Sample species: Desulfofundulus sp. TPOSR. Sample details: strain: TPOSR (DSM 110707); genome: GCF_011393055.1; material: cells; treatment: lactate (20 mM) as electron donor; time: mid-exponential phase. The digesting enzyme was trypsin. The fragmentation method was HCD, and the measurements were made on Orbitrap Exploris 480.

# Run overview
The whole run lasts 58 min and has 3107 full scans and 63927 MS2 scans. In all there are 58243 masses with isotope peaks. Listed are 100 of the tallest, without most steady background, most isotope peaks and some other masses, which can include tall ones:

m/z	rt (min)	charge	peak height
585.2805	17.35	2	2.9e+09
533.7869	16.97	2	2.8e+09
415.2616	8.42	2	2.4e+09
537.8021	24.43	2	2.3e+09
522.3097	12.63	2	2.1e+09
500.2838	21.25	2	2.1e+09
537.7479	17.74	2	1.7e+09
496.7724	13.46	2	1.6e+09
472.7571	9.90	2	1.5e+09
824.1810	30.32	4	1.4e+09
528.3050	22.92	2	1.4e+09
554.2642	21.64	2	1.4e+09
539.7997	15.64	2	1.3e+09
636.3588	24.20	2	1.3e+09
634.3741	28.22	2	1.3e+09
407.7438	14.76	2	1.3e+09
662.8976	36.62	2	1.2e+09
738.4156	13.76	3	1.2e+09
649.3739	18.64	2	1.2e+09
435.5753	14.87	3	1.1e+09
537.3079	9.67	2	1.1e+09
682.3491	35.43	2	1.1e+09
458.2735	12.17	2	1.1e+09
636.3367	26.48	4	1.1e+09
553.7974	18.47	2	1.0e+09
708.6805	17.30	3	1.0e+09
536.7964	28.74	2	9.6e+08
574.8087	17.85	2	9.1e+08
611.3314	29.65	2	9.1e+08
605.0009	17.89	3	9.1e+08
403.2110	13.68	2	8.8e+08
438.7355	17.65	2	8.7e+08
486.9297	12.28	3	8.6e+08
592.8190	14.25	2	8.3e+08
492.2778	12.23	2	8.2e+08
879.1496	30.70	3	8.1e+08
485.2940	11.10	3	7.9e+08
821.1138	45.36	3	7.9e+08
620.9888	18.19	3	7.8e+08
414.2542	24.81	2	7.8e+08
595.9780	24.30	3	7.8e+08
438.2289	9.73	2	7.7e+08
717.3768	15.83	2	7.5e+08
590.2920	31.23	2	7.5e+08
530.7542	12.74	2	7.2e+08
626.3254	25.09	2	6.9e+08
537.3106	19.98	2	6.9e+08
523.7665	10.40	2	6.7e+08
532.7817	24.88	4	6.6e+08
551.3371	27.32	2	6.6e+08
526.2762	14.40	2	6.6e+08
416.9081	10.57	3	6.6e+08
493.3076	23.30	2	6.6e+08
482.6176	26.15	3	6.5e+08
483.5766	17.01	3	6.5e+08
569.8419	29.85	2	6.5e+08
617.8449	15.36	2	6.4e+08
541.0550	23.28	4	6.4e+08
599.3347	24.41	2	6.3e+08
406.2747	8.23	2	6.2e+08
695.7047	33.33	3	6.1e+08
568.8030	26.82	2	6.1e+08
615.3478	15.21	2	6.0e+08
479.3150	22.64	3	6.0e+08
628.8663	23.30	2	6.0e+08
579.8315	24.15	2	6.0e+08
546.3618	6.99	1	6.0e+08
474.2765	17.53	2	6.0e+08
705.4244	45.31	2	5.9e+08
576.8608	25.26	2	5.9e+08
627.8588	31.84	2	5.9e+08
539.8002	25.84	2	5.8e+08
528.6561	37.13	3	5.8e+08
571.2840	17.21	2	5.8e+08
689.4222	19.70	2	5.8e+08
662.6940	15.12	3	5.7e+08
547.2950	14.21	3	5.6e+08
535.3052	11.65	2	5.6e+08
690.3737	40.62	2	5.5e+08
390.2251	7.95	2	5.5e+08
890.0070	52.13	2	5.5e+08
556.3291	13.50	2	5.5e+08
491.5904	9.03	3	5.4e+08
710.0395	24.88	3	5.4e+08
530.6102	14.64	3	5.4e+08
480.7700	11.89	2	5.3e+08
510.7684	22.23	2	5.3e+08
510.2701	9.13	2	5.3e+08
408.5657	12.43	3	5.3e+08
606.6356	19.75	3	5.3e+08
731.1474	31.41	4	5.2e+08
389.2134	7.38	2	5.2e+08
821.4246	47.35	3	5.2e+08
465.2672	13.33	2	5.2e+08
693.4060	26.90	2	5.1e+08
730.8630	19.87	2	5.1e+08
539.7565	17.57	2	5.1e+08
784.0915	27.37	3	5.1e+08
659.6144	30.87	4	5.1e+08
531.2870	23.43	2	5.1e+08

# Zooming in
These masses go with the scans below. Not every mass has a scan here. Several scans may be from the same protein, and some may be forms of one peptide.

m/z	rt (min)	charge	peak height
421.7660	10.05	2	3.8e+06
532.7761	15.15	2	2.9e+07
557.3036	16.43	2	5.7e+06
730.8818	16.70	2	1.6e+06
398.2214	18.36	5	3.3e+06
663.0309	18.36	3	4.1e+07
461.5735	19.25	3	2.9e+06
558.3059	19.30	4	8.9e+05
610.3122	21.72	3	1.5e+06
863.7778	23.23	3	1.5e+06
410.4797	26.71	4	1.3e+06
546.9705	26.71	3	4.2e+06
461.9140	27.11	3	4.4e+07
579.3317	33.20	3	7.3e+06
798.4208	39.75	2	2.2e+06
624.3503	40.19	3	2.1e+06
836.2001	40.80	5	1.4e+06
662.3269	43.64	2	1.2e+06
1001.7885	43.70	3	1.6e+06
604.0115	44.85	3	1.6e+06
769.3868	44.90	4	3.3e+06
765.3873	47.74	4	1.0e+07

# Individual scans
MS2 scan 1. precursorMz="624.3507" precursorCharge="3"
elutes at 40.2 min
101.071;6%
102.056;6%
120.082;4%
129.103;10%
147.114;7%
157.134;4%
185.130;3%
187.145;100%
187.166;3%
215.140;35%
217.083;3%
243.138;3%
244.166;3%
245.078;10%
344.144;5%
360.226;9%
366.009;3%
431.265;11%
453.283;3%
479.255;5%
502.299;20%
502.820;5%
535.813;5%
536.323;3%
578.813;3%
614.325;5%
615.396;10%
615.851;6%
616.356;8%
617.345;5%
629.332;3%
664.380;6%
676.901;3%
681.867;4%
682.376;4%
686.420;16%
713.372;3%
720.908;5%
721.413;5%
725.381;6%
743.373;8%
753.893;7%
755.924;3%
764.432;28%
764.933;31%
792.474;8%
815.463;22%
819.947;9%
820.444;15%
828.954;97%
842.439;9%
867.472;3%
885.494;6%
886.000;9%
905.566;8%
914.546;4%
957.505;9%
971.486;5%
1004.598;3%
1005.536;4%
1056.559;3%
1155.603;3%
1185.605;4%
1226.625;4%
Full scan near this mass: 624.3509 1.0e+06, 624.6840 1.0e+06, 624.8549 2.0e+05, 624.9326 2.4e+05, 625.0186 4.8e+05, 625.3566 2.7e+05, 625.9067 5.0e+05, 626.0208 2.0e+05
Top hit: TLESIRQEVEALAAGGVK (high)
From: Ribosomal protein uS12 methylthiotransferase RimO (rimO, A0A1M6B807, Desulfofundulus thermosubterraneus)
Peak assignments:
ion	m/z
a2	187.145
y16 2+	828.954
b2	215.140
y15 2+ 13C	764.933
y15 2+	764.432
y9	815.463
y6	502.299
y8	686.420
y16-NH3 2+	820.444
y5	431.265
y7	615.396
y1-H2O	129.103
y16-H2O 2+	819.947
b8	957.505
y4	360.226
y17 2+ 13C	886.000
y1	147.114
imm. E	102.056
imm. Q	101.071
y17 2+	885.494
y13 2+	664.380
y14 2+ 13C	721.413
b8 2+	479.255
y14 2+	720.908
b10	1185.605
b6-H2O	682.376
internal-AL-CO	157.134
y10	914.546
internal-ES	217.083
internal-AL	185.130
y6-NH3 2+	243.138
b9	1056.559
y15-NH3 2+	755.924

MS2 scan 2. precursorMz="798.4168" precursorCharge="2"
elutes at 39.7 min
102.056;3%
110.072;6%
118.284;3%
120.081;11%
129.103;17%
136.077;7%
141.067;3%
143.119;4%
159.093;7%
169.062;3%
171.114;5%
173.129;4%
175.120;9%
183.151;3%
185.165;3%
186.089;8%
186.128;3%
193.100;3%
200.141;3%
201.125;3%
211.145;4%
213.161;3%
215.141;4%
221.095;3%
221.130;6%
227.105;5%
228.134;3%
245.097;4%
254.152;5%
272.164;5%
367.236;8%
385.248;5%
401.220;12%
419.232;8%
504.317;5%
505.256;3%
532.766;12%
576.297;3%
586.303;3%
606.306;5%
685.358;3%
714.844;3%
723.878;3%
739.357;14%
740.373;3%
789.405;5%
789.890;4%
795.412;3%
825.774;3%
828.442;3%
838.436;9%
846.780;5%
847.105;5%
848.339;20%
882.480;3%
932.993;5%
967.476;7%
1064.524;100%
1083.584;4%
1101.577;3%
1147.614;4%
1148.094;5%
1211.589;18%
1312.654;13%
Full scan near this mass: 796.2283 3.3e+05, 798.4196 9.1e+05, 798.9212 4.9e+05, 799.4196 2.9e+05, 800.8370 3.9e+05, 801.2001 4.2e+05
Top hit: LGITFPEVYAMQAR (high)
From: Pyruvate, phosphate dikinase (SAMN02745219_00017, A0A1M6A5N3, Desulfofundulus thermosubterraneus)
Peak assignments:
ion	m/z
y9	1064.524
y10	1211.589
y6	739.357
y11	1312.654
y9 2+	532.766
imm. F	120.081
y1	175.120
y7	838.436
b4-H2O	367.236
internal-GITF	419.232
y8	967.476
imm. Y	136.077
internal-GIT-H2O	254.152
y10 2+	606.306
internal-PE	227.105
precursor-H2O 2+	789.405
b4	385.248
b2	171.114
internal-GIT	272.164
internal-IT	215.141
a2	143.119
y4	505.256
y5	576.297
imm. E	102.056

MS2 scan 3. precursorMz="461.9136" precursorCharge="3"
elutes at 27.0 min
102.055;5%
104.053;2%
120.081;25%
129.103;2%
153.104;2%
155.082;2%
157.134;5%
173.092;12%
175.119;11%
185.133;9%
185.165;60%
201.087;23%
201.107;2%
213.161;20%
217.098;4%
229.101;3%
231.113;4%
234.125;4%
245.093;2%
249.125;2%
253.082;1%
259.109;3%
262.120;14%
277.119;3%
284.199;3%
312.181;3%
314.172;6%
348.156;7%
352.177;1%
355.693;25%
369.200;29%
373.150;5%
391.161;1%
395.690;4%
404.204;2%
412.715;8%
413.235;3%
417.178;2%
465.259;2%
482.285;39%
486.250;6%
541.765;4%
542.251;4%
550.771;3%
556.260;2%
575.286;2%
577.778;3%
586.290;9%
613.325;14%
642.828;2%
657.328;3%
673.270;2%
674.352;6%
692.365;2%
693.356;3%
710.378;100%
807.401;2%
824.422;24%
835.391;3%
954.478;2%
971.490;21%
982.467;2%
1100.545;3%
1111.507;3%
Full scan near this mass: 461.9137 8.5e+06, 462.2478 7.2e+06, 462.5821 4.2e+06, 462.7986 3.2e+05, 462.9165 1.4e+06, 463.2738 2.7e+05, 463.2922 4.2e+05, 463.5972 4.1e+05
Top hit: VLAEFNPMLGHR (high)
From: Pyruvate, phosphate dikinase (SAMN02745219_00017, A0A1M6A5N3, Desulfofundulus thermosubterraneus)
Peak assignments:
ion	m/z
y6	710.378
a2	185.165
y4	482.285
y3	369.200
imm. F	120.081
y6 2+	355.693
y7	824.422
internal-AE	201.087
y8	971.490
b2	213.161
y5	613.325
internal-FN	262.120
internal-AE-CO	173.092
y1	175.119
y10 2+	586.290
y7 2+	412.715
internal-AEF	348.156
b6	674.352
y8 2+	486.250
internal-LAE	314.172
imm. E	102.055
internal-EFN-H2O	373.150
y9-H2O 2+	541.765
y9-NH3 2+	542.251
internal-FN-CO	234.125
y6-NH3	693.356
y2	312.181
b6-NH3	657.328
y10-NH3 2+	577.778
internal-EF-H2O	259.109
y9 2+	550.771
internal-EF	277.119
b3	284.199
internal-PM	229.101
internal-PM-CO	201.107
y7-NH3	807.401
internal-EF-CO	249.125
y11 2+	642.828
imm. M	104.053
y4-NH3	465.259
precursor 2+	692.365
y7-NH3 2+	404.204
internal-EFN	391.161
y3-NH3	352.177

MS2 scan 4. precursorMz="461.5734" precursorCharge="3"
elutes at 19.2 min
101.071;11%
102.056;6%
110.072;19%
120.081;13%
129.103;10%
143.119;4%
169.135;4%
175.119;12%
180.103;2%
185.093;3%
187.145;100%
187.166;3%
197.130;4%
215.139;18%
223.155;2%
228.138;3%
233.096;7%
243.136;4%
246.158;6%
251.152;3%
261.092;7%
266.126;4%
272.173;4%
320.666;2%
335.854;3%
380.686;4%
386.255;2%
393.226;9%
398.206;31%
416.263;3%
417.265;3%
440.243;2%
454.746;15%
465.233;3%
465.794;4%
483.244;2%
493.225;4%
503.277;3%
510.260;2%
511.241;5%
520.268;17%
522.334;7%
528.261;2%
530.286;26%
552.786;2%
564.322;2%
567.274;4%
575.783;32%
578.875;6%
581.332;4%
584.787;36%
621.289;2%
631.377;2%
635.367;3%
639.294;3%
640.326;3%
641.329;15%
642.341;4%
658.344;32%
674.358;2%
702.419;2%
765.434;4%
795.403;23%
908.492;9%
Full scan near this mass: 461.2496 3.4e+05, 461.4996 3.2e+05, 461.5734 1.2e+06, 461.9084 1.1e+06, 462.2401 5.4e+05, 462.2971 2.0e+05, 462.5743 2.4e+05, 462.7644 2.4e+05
Top hit: TLEMLHQHFAR (high)
From: Flagellar motor switch protein FliM (SAMN02745219_01558, A0A1M6FUS6, Desulfofundulus thermosubterraneus)
Peak assignments:
ion	m/z
a2	187.145
y9 2+	584.787
y9-H2O 2+	575.783
y5	658.344
y6 2+	398.206
y4	530.286
y6	795.403
imm. H	110.072
b2	215.139
y8 2+	520.268
y7 2+	454.746
y10 2+	641.329
imm. F	120.081
y1	175.119
imm. Q	101.071
y7	908.492
y3	393.226
internal-EM	261.092
internal-EM-CO	233.096
y2	246.158
imm. E	102.056
internal-LE	243.136
b2-H2O	197.130
internal-HQ	266.126
internal-LH	251.152
internal-LH-CO	223.155

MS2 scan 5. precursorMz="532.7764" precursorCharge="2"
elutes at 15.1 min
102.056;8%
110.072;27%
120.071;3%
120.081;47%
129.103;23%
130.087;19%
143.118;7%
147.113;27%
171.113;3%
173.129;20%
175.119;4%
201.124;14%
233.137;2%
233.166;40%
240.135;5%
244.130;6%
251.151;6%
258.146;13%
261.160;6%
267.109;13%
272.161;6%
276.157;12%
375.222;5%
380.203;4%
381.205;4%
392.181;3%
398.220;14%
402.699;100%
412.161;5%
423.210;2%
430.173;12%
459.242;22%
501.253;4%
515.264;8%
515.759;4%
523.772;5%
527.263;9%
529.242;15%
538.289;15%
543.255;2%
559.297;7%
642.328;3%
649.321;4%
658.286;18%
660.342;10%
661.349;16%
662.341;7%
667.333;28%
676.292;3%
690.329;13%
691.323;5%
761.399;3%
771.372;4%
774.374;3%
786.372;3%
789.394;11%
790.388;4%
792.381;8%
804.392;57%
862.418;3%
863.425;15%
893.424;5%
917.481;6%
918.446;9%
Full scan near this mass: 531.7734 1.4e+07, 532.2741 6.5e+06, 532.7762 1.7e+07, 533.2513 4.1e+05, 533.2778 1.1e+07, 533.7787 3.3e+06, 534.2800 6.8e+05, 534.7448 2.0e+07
Top hit: FLHEYVEK (high)
From: Pyruvate, phosphate dikinase (SAMN02745219_00017, A0A1M6A5N3, Desulfofundulus thermosubterraneus)
Peak assignments:
ion	m/z
y6 2+	402.699
y6	804.392
imm. F	120.081
a2	233.166
y5	667.333
y1	147.113
imm. H	110.072
y1-H2O	129.103
y7 2+	459.242
y1-NH3	130.087
y4	538.289
internal-HEYV	529.242
b3	398.220
y2-H2O	258.146
internal-HE	267.109
b5	690.329
y2	276.157
internal-HEY	430.173
b6	789.394
b4	527.263
b7	918.446
imm. E	102.056
y7	917.481
internal-LH	251.151
b2	261.160
precursor-H2O 2+	523.772
internal-HEY-H2O	412.161
y3	375.222
y5-H2O	649.321
a6	761.399
internal-EYV	392.181
internal-LHEY	543.255

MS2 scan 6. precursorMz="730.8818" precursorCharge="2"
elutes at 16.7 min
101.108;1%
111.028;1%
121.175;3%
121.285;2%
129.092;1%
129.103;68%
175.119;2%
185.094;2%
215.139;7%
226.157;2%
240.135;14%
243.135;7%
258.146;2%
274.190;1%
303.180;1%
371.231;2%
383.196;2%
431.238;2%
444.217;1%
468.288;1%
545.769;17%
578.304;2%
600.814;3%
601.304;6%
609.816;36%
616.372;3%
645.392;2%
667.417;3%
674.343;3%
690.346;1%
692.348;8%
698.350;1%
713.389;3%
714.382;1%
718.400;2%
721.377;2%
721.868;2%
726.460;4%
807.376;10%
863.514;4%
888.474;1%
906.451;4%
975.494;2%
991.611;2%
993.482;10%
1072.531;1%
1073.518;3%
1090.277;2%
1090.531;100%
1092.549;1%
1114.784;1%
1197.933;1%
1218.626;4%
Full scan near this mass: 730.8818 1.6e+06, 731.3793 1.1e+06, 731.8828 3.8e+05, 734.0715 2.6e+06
Top hit: IEKPSVDNFQAGR (high)
From: Uncharacterized protein (SAMN02745219_03264, A0A1M6LX63, Desulfofundulus thermosubterraneus)
Peak assignments:
ion	m/z
y10	1090.531
y11 2+	609.816
y10 2+	545.769
internal-EK-H2O	240.135
y9	993.482
y7	807.376
y6	692.348
b2	243.135
a2	215.139
y11-NH3 2+	601.304
y11	1218.626
y8	906.451
y11-H2O 2+	600.814
y12 2+	674.343
internal-EK	258.146
internal-PS	185.094
y5	578.304
b3	371.231
y1	175.119
y4	431.238
internal-KP	226.157
b4	468.288
y3	303.180
imm. K	101.108

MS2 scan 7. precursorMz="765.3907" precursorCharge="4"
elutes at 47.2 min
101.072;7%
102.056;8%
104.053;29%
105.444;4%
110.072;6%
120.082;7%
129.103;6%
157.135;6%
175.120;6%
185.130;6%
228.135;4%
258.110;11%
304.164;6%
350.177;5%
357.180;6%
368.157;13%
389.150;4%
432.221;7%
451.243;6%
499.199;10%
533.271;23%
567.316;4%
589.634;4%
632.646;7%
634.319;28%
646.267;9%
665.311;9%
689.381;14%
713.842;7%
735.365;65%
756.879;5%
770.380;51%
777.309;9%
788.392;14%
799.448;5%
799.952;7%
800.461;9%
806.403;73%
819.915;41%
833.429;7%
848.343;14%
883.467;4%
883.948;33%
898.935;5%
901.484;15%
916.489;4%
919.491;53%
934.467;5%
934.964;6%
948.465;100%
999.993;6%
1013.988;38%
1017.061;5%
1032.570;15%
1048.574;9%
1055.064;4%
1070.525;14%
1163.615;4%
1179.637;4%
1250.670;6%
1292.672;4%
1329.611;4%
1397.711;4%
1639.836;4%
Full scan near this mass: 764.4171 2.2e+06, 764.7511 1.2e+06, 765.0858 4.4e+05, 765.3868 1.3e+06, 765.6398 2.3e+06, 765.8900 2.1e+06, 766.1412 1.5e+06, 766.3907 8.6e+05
Top hit: no reliable match

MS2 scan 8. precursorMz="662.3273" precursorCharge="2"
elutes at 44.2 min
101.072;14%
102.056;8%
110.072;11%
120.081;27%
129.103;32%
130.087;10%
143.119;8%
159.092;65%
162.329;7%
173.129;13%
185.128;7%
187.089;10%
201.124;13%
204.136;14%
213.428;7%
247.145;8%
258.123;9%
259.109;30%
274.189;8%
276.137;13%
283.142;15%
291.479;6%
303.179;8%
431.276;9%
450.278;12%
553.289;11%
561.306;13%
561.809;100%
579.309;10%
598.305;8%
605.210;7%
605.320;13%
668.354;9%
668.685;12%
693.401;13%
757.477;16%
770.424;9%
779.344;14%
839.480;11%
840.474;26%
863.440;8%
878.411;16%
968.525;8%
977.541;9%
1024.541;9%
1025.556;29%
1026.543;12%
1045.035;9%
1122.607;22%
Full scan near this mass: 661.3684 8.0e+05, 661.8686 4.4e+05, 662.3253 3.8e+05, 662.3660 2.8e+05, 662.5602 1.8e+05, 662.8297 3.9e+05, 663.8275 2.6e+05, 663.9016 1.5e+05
Top hit: unknown

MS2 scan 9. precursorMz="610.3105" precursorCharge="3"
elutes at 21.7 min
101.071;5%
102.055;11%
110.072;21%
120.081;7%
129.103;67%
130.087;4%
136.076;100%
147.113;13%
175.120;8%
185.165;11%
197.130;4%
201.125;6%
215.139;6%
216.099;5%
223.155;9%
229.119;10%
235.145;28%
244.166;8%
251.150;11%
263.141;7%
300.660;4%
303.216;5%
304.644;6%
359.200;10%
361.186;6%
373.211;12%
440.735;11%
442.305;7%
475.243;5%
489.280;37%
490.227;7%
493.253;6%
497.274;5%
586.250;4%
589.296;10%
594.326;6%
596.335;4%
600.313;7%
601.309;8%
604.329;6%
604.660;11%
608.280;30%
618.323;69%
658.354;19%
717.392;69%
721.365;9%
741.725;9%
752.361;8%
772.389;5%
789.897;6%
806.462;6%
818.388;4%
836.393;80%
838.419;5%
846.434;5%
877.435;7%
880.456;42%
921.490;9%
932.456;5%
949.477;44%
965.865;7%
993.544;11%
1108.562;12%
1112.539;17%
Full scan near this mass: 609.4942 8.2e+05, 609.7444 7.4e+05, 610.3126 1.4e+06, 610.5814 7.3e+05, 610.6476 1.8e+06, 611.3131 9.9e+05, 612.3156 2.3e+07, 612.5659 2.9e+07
Top hit: unknown

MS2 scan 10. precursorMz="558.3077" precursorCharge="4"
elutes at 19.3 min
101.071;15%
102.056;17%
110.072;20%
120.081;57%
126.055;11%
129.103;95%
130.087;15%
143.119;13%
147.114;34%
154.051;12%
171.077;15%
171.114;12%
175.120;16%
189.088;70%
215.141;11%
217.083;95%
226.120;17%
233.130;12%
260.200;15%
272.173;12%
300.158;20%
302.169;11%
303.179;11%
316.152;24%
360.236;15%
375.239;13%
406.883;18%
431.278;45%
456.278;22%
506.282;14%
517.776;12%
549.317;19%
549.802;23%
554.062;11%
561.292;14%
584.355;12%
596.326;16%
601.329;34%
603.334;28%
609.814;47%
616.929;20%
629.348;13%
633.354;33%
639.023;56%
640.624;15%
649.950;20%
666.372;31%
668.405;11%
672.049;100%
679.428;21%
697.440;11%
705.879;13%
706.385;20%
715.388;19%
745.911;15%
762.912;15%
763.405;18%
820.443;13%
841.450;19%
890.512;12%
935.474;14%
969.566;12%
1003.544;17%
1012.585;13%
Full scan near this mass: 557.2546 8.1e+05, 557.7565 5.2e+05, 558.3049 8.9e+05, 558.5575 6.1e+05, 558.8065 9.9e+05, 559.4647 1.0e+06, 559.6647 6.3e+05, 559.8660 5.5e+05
Top hit: SEVLGRIEKPSVDNFQAGRK (high)
From: Uncharacterized protein (SAMN02745219_03264, A0A1M6LX63, Desulfofundulus thermosubterraneus)
Peak assignments:
ion	m/z
y18 3+	672.049
y1-H2O	129.103
b2	217.083
a2	189.088
imm. F	120.081
y17 3+	639.023
y11 2+	609.814
y4	431.278
y1	147.114
y16 3+	601.329
b3	316.152
b13 2+ 13C	706.385
y11 3+	406.883
imm. E	102.056
b14 2+	762.912
y1-NH3	130.087
y3	360.236
imm. Q	101.071
y8	935.474
y10 2+	561.292
b9	1012.585
b13 2+	705.879
internal-LG-CO	143.119
y7	820.443
y9 2+	517.776
internal-LG	171.114

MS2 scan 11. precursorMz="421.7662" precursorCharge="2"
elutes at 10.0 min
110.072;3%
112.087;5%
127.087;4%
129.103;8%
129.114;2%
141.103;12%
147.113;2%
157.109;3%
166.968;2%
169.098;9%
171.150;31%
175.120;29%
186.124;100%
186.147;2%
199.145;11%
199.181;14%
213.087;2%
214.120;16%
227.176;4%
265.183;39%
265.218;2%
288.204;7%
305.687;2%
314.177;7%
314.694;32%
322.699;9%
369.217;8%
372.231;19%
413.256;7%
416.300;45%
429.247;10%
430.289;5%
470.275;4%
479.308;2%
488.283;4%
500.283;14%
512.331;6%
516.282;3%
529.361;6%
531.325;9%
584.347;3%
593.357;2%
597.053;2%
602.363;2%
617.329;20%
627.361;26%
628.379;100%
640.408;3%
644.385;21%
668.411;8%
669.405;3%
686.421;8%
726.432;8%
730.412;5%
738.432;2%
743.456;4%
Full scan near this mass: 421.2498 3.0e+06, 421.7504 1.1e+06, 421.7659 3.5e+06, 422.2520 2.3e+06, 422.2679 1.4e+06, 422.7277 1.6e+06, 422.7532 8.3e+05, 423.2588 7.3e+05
Top hit: VVDVVRR (medium)
From: Ribosomal protein uS12 methylthiotransferase RimO (rimO, A0A1M6B807, Desulfofundulus thermosubterraneus), if the peptide is right
Peak assignments:
ion	m/z
y4 2+	265.183
a2	171.150
y1	175.120
y5-NH3	627.361
y5	644.385
y6 2+	372.231
b2	199.145
y5 2+	322.699
b6	668.411
y6-NH3	726.432
precursor-NH3 2+	413.256
y4	529.361
y4-NH3	512.331
imm. R-NH3	112.087
y3	430.289
y6	743.456
internal-DVVR	470.275
y1-H2O	157.109
imm. R	129.114

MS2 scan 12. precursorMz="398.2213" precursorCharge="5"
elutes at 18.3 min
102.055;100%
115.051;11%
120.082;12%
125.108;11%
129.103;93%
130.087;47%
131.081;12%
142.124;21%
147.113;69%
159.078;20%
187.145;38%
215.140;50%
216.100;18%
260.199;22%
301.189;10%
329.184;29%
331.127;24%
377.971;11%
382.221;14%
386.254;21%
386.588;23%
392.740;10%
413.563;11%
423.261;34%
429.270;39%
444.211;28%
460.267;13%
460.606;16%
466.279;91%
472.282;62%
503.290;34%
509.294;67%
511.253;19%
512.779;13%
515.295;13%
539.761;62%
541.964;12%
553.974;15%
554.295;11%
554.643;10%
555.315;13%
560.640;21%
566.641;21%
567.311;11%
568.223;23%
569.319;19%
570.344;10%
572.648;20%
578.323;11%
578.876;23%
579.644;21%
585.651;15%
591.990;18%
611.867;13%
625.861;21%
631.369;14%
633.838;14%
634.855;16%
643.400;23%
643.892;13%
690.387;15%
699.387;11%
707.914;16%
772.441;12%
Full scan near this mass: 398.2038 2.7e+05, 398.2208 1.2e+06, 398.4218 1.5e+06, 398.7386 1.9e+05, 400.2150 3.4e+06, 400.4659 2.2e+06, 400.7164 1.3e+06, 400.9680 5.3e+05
Top hit: LTGGDEEELRKKEELLK (high)
From: Pyruvate, phosphate dikinase (SAMN02745219_00017, A0A1M6A5N3, Desulfofundulus thermosubterraneus)
Peak assignments:
ion	m/z
imm. E	102.055
y1-H2O	129.103
y1	147.113
y11 3+	472.282
b2	215.140
y1-NH3	130.087
y10 3+	429.270
y3 2+	187.145
b4	329.184
b5	444.211
internal-TGGD	331.127
y9 3+ 13C	386.588
y10 2+	643.400
y9 2+	578.876
y2	260.199
y9 3+	386.254
y14 3+	572.648
internal-TGG	216.100
y11 2+	707.914
y5	631.369
y12 3+	515.295
y12 2+	772.441
a4	301.189

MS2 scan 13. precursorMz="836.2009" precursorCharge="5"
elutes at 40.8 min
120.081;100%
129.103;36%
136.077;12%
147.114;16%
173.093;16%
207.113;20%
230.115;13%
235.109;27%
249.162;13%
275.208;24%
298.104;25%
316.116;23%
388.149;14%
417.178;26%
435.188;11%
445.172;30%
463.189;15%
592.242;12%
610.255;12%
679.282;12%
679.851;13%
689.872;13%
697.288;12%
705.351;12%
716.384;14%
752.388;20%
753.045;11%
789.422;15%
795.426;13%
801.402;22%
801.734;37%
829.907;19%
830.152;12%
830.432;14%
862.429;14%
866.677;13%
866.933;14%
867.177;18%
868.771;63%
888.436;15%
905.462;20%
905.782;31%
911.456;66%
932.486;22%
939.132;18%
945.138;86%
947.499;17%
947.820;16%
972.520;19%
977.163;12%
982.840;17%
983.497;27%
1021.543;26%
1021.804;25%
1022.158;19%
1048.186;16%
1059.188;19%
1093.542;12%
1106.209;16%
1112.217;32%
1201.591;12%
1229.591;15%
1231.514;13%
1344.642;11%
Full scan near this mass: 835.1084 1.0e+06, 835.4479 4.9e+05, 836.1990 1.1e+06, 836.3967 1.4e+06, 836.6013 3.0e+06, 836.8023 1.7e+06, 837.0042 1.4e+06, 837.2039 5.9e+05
Top hit: EADFFSFGTNDLTQTTFGFSRDDAEGKFLHEYVEKK (fairly high)
From: Pyruvate, phosphate dikinase (SAMN02745219_00017, A0A1M6A5N3, Desulfofundulus thermosubterraneus)
Peak assignments:
ion	m/z
imm. F	120.081
y24 3+	945.138
y23 3+	911.456
y22 3+	868.771
y20 3+ 13C	801.734
y1-H2O	129.103
b4-H2O	445.172
internal-FS	235.109
b3-H2O	298.104
y2	275.208
b3	316.116
y20 3+	801.402
y7	932.486
y19 3+	752.388
internal-FS-CO	207.113
y27 3+	1059.188
y25 3+	982.840
y1	147.114
a2	173.093
b4	463.189
y13 2+	789.422
internal-GTND	388.149
b11	1231.514
internal-TQ	230.115
y6	795.426
b6	697.288
b6-H2O	679.282
b5	610.255
imm. Y	136.077
b5-H2O	592.242
y20 2+	1201.591
a4	435.188

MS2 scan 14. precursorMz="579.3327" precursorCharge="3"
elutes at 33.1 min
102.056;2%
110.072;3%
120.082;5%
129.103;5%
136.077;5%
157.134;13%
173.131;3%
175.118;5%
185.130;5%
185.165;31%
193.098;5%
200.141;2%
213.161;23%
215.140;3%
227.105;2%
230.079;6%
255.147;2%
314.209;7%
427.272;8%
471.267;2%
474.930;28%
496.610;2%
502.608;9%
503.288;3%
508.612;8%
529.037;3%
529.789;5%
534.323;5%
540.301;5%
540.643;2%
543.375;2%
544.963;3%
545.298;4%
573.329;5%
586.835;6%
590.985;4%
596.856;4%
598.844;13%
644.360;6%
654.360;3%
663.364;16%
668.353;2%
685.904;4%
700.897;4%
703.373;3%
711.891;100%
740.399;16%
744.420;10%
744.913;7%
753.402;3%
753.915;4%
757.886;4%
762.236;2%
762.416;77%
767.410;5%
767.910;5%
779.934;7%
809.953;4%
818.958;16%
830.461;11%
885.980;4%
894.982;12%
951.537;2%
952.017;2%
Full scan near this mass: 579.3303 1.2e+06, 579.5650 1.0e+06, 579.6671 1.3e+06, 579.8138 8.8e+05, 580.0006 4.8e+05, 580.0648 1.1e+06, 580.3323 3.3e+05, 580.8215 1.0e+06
Top hit: VLTPEEVDRLLAQPR (high)
From: Tyrosine recombinase XerD (xerD, A0A1M6I806, Desulfofundulus thermosubterraneus)
Peak assignments:
ion	m/z
y12 2+	711.891
y13 2+	762.416
a2	185.165
y12 3+	474.930
b2	213.161
y14 2+	818.958
y11 2+	663.364
internal-LA-CO	157.134
y10 2+	598.844
y13 3+	508.612
y7 2+	427.272
b3	314.209
b5	540.301
y1	175.118
y9 2+	534.323
internal-LA	185.130
precursor-H2O 3+	573.329
y14-H2O 2+	809.953
internal-LT	215.140
y12-NH3 2+	703.373
y11-H2O 2+	654.360
y2-NH3	255.147
imm. E	102.056
y4	471.267
internal-PE	227.105
y8-NH3	951.537

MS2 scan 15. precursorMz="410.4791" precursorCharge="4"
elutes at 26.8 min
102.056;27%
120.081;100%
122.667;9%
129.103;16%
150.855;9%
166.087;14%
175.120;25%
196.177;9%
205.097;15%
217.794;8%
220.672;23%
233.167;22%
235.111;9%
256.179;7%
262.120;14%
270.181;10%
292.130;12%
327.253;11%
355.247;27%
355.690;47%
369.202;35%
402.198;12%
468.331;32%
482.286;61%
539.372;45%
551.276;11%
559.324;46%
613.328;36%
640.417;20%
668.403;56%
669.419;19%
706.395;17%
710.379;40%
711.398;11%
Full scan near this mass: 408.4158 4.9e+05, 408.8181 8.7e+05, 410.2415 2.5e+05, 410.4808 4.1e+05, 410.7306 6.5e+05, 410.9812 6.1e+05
Compared with scan 3, this peptide measures about 255.17 Da heavier. Recurring here: scan 3's y1, y3, y4, y5, y6 and y6 2+. Shifted by that mass: that scan's b2 to 468.331 (b4 here), b3 to 539.372 (b5 here).
Top hit: VRVLAEFNPMLGHR (high)
From: Pyruvate, phosphate dikinase (SAMN02745219_00017, A0A1M6A5N3, Desulfofundulus thermosubterraneus)
Peak assignments:
ion	m/z
imm. F	120.081
y4	482.286
b6	668.403
y6 2+	355.690
b5	539.372
y6	710.379
y5	613.328
y3	369.202
b4	468.331
imm. E	102.056
b3	355.247
y1	175.120
a6	640.417
internal-FN	262.120
a3	327.253
b2	256.179

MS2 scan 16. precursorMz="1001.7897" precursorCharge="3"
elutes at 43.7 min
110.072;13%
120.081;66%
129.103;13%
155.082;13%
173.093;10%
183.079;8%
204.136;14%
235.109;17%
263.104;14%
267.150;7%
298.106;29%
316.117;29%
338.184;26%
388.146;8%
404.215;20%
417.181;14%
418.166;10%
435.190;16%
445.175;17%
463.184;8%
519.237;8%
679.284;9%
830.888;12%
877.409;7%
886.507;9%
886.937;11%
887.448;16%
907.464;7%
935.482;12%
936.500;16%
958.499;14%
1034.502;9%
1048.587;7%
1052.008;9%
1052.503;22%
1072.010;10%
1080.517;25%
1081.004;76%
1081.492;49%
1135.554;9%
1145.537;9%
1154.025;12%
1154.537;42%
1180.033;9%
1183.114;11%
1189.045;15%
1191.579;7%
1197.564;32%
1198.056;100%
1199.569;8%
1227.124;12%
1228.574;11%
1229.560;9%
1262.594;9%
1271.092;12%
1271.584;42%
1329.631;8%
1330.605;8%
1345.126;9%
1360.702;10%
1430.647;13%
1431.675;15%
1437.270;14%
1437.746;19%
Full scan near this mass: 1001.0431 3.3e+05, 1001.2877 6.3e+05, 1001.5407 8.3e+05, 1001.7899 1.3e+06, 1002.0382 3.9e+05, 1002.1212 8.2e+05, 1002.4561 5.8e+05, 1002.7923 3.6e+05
Top hit: EADFFSFGTNDLTQTTFGFSRDDAEGK (high)
From: Pyruvate, phosphate dikinase (SAMN02745219_00017, A0A1M6A5N3, Desulfofundulus thermosubterraneus)
Peak assignments:
ion	m/z
imm. F	120.081
y10	1081.492
y22 2+	1197.564
b3	316.117
b3-H2O	298.106
y20 2+	1080.517
y4	404.215
b4-H2O	445.175
a4	435.190
y22-NH3 2+	1189.045
y2	204.136
y13	1430.647
y1-H2O	129.103
y23 2+	1271.092
y21 2+	1154.025
y16 2+	886.937
y11	1228.574
a2	173.093
y20-NH3 2+	1072.010
b6-H2O	679.284
y21-NH3 2+	1145.537
y23-NH3 2+	1262.594
y19 2+	1052.008
y5	519.237
internal-GTND	388.146
b4	463.184
b2-H2O	183.079
y12	1329.631
y8	877.409

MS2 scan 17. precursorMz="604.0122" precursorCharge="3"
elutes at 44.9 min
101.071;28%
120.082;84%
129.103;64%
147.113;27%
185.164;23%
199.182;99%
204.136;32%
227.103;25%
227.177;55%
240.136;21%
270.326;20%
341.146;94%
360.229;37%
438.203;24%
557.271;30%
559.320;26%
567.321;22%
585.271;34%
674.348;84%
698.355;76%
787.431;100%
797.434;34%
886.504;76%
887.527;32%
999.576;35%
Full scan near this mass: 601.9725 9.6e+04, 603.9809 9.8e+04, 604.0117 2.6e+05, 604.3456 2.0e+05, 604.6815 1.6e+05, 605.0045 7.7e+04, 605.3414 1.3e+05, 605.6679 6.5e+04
Top hit: ILPENPFIVLDQAGVGK (high)
From: Pyruvate, phosphate dikinase (SAMN02745219_00017, A0A1M6A5N3, Desulfofundulus thermosubterraneus)
Peak assignments:
ion	m/z
y8	787.431
a2	199.182
internal-PEN	341.146
imm. F	120.082
y7	674.348
y9	886.504
internal-PENPFI	698.355
y1-H2O	129.103
b2	227.177
y4	360.229
y10	999.576
internal-PENPF	585.271
y2	204.136
imm. Q	101.071
y1	147.113
y6	559.320
internal-PE	227.103
internal-PENP	438.203
b5	567.321

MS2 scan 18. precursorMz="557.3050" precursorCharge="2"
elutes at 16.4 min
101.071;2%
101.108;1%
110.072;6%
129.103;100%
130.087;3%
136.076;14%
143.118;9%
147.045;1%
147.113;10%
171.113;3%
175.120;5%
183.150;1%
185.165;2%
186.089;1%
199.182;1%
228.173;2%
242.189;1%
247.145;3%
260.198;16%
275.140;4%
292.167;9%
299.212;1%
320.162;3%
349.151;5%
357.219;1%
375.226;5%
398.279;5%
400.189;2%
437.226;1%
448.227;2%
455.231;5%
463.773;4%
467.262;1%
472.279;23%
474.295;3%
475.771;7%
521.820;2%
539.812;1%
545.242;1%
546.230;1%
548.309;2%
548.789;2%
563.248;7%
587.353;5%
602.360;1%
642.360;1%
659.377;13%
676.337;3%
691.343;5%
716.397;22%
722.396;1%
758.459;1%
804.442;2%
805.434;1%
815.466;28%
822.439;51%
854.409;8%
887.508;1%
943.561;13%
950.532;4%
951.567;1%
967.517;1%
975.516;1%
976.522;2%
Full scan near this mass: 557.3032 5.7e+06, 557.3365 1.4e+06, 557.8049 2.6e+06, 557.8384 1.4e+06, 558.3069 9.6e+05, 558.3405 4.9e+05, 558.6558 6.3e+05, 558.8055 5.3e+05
Top hit: YKYGQVDLK (high)
From: Probable membrane transporter protein (GFC01_01440, A0A6N7ILZ9, Desulfofundulus thermobenzoicus)
Peak assignments:
ion	m/z
y1-H2O	129.103
y7	822.439
y2	260.198
imm. Y	136.076
y6	659.377
y1	147.113
b2	292.167
b7	854.409
y8 2+	475.771
b3	455.231
y3	375.226
internal-YGQ	349.151
y8	950.532
b2-NH3	275.140
y4	474.295
y1-NH3	130.087
precursor-NH3 2+	548.789
imm. Q	101.071
y8-NH3 2+	467.262
y2-H2O	242.189
imm. K	101.108
y3-H2O	357.219
Probably mixed in: AVKVEDVVVR/2 at m/z 557.34, with b2 171.113, y1 175.120, b3 299.212, b4 398.279, y5 587.353, y6 716.397, y7 815.466, y8 943.561

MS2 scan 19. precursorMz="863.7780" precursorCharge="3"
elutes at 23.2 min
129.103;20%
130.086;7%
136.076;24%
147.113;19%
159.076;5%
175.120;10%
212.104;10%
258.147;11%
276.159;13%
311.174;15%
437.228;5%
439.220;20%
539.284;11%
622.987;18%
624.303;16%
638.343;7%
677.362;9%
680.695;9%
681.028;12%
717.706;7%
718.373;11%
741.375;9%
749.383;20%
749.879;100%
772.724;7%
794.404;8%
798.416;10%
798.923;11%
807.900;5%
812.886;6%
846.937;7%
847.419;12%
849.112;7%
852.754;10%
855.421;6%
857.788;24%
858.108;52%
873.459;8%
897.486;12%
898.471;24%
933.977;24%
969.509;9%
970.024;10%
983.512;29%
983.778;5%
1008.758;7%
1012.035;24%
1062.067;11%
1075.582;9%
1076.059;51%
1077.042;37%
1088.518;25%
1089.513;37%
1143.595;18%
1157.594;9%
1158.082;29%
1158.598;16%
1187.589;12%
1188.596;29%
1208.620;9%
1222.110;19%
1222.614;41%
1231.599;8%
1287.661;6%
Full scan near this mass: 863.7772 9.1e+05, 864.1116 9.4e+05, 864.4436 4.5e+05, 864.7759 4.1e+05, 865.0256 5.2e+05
Top hit: unidentified

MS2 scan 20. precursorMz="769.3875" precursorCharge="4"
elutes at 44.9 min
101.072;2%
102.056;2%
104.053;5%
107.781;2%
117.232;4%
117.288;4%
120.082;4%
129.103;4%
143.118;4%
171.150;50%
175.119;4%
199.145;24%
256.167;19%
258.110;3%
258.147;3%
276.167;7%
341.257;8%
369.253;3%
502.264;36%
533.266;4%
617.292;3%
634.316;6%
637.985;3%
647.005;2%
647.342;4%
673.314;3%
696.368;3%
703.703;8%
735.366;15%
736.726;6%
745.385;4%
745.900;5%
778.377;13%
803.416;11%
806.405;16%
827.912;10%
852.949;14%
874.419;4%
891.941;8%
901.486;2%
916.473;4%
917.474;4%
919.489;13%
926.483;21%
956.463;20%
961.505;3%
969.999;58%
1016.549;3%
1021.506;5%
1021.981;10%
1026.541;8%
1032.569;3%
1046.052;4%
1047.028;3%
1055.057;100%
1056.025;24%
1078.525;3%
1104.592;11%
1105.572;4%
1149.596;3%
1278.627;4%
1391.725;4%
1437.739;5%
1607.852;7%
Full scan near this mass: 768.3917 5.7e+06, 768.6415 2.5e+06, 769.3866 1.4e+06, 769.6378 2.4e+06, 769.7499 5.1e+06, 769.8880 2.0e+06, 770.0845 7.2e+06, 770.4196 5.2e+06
Top hit: no confident match

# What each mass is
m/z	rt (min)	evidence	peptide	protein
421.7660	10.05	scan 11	VVDVVRR (uncertain)	rimO, if the peptide is right
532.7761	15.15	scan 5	FLHEYVEK	Pyruvate, phosphate dikinase (A0A1M6A5N3)
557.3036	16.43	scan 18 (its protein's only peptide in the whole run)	YKYGQVDLK	Probable membrane transporter protein (A0A6N7ILZ9) (rests on one peptide)
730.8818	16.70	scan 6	IEKPSVDNFQAGR	Uncharacterized protein (A0A1M6LX63)
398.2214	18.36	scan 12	LTGGDEEELRKKEELLK	Pyruvate, phosphate dikinase (A0A1M6A5N3)
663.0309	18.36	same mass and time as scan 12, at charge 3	LTGGDEEELRKKEELLK	Pyruvate, phosphate dikinase (A0A1M6A5N3)
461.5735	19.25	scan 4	TLEMLHQHFAR	Flagellar motor switch protein FliM (A0A1M6FUS6)
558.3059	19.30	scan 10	SEVLGRIEKPSVDNFQAGRK	Uncharacterized protein (A0A1M6LX63)
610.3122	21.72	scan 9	unlabelled	-
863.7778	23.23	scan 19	unlabelled	-
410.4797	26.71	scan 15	VRVLAEFNPMLGHR	Pyruvate, phosphate dikinase (A0A1M6A5N3)
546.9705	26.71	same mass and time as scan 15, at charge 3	VRVLAEFNPMLGHR	Pyruvate, phosphate dikinase (A0A1M6A5N3)
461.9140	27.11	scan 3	VLAEFNPMLGHR	Pyruvate, phosphate dikinase (A0A1M6A5N3)
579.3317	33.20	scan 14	VLTPEEVDRLLAQPR	xerD
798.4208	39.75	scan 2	LGITFPEVYAMQAR	Pyruvate, phosphate dikinase (A0A1M6A5N3)
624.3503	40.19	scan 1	TLESIRQEVEALAAGGVK	rimO
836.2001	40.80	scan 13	EADFFSFGTNDLTQTTFGFSRDDAEGKFLHEYVEKK	Pyruvate, phosphate dikinase (A0A1M6A5N3)
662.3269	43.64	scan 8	unlabelled	-
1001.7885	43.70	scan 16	EADFFSFGTNDLTQTTFGFSRDDAEGK	Pyruvate, phosphate dikinase (A0A1M6A5N3)
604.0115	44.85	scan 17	ILPENPFIVLDQAGVGK	Pyruvate, phosphate dikinase (A0A1M6A5N3)
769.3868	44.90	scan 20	unlabelled	-
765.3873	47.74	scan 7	unlabelled	-

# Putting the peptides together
- Scans 2, 3, 5, 12, 13, 15, 16 and 17: 8 peptides of Pyruvate, phosphate dikinase (SAMN02745219_00017, A0A1M6A5N3, Desulfofundulus thermosubterraneus). These scans cover residues 640-656, 658-671, 675-688 and 764-816 of its 880 residues.
- Scans 6 and 10: 2 peptides of Uncharacterized protein (SAMN02745219_03264, A0A1M6LX63, Desulfofundulus thermosubterraneus). These scans cover residues 2-21 of its 204 residues.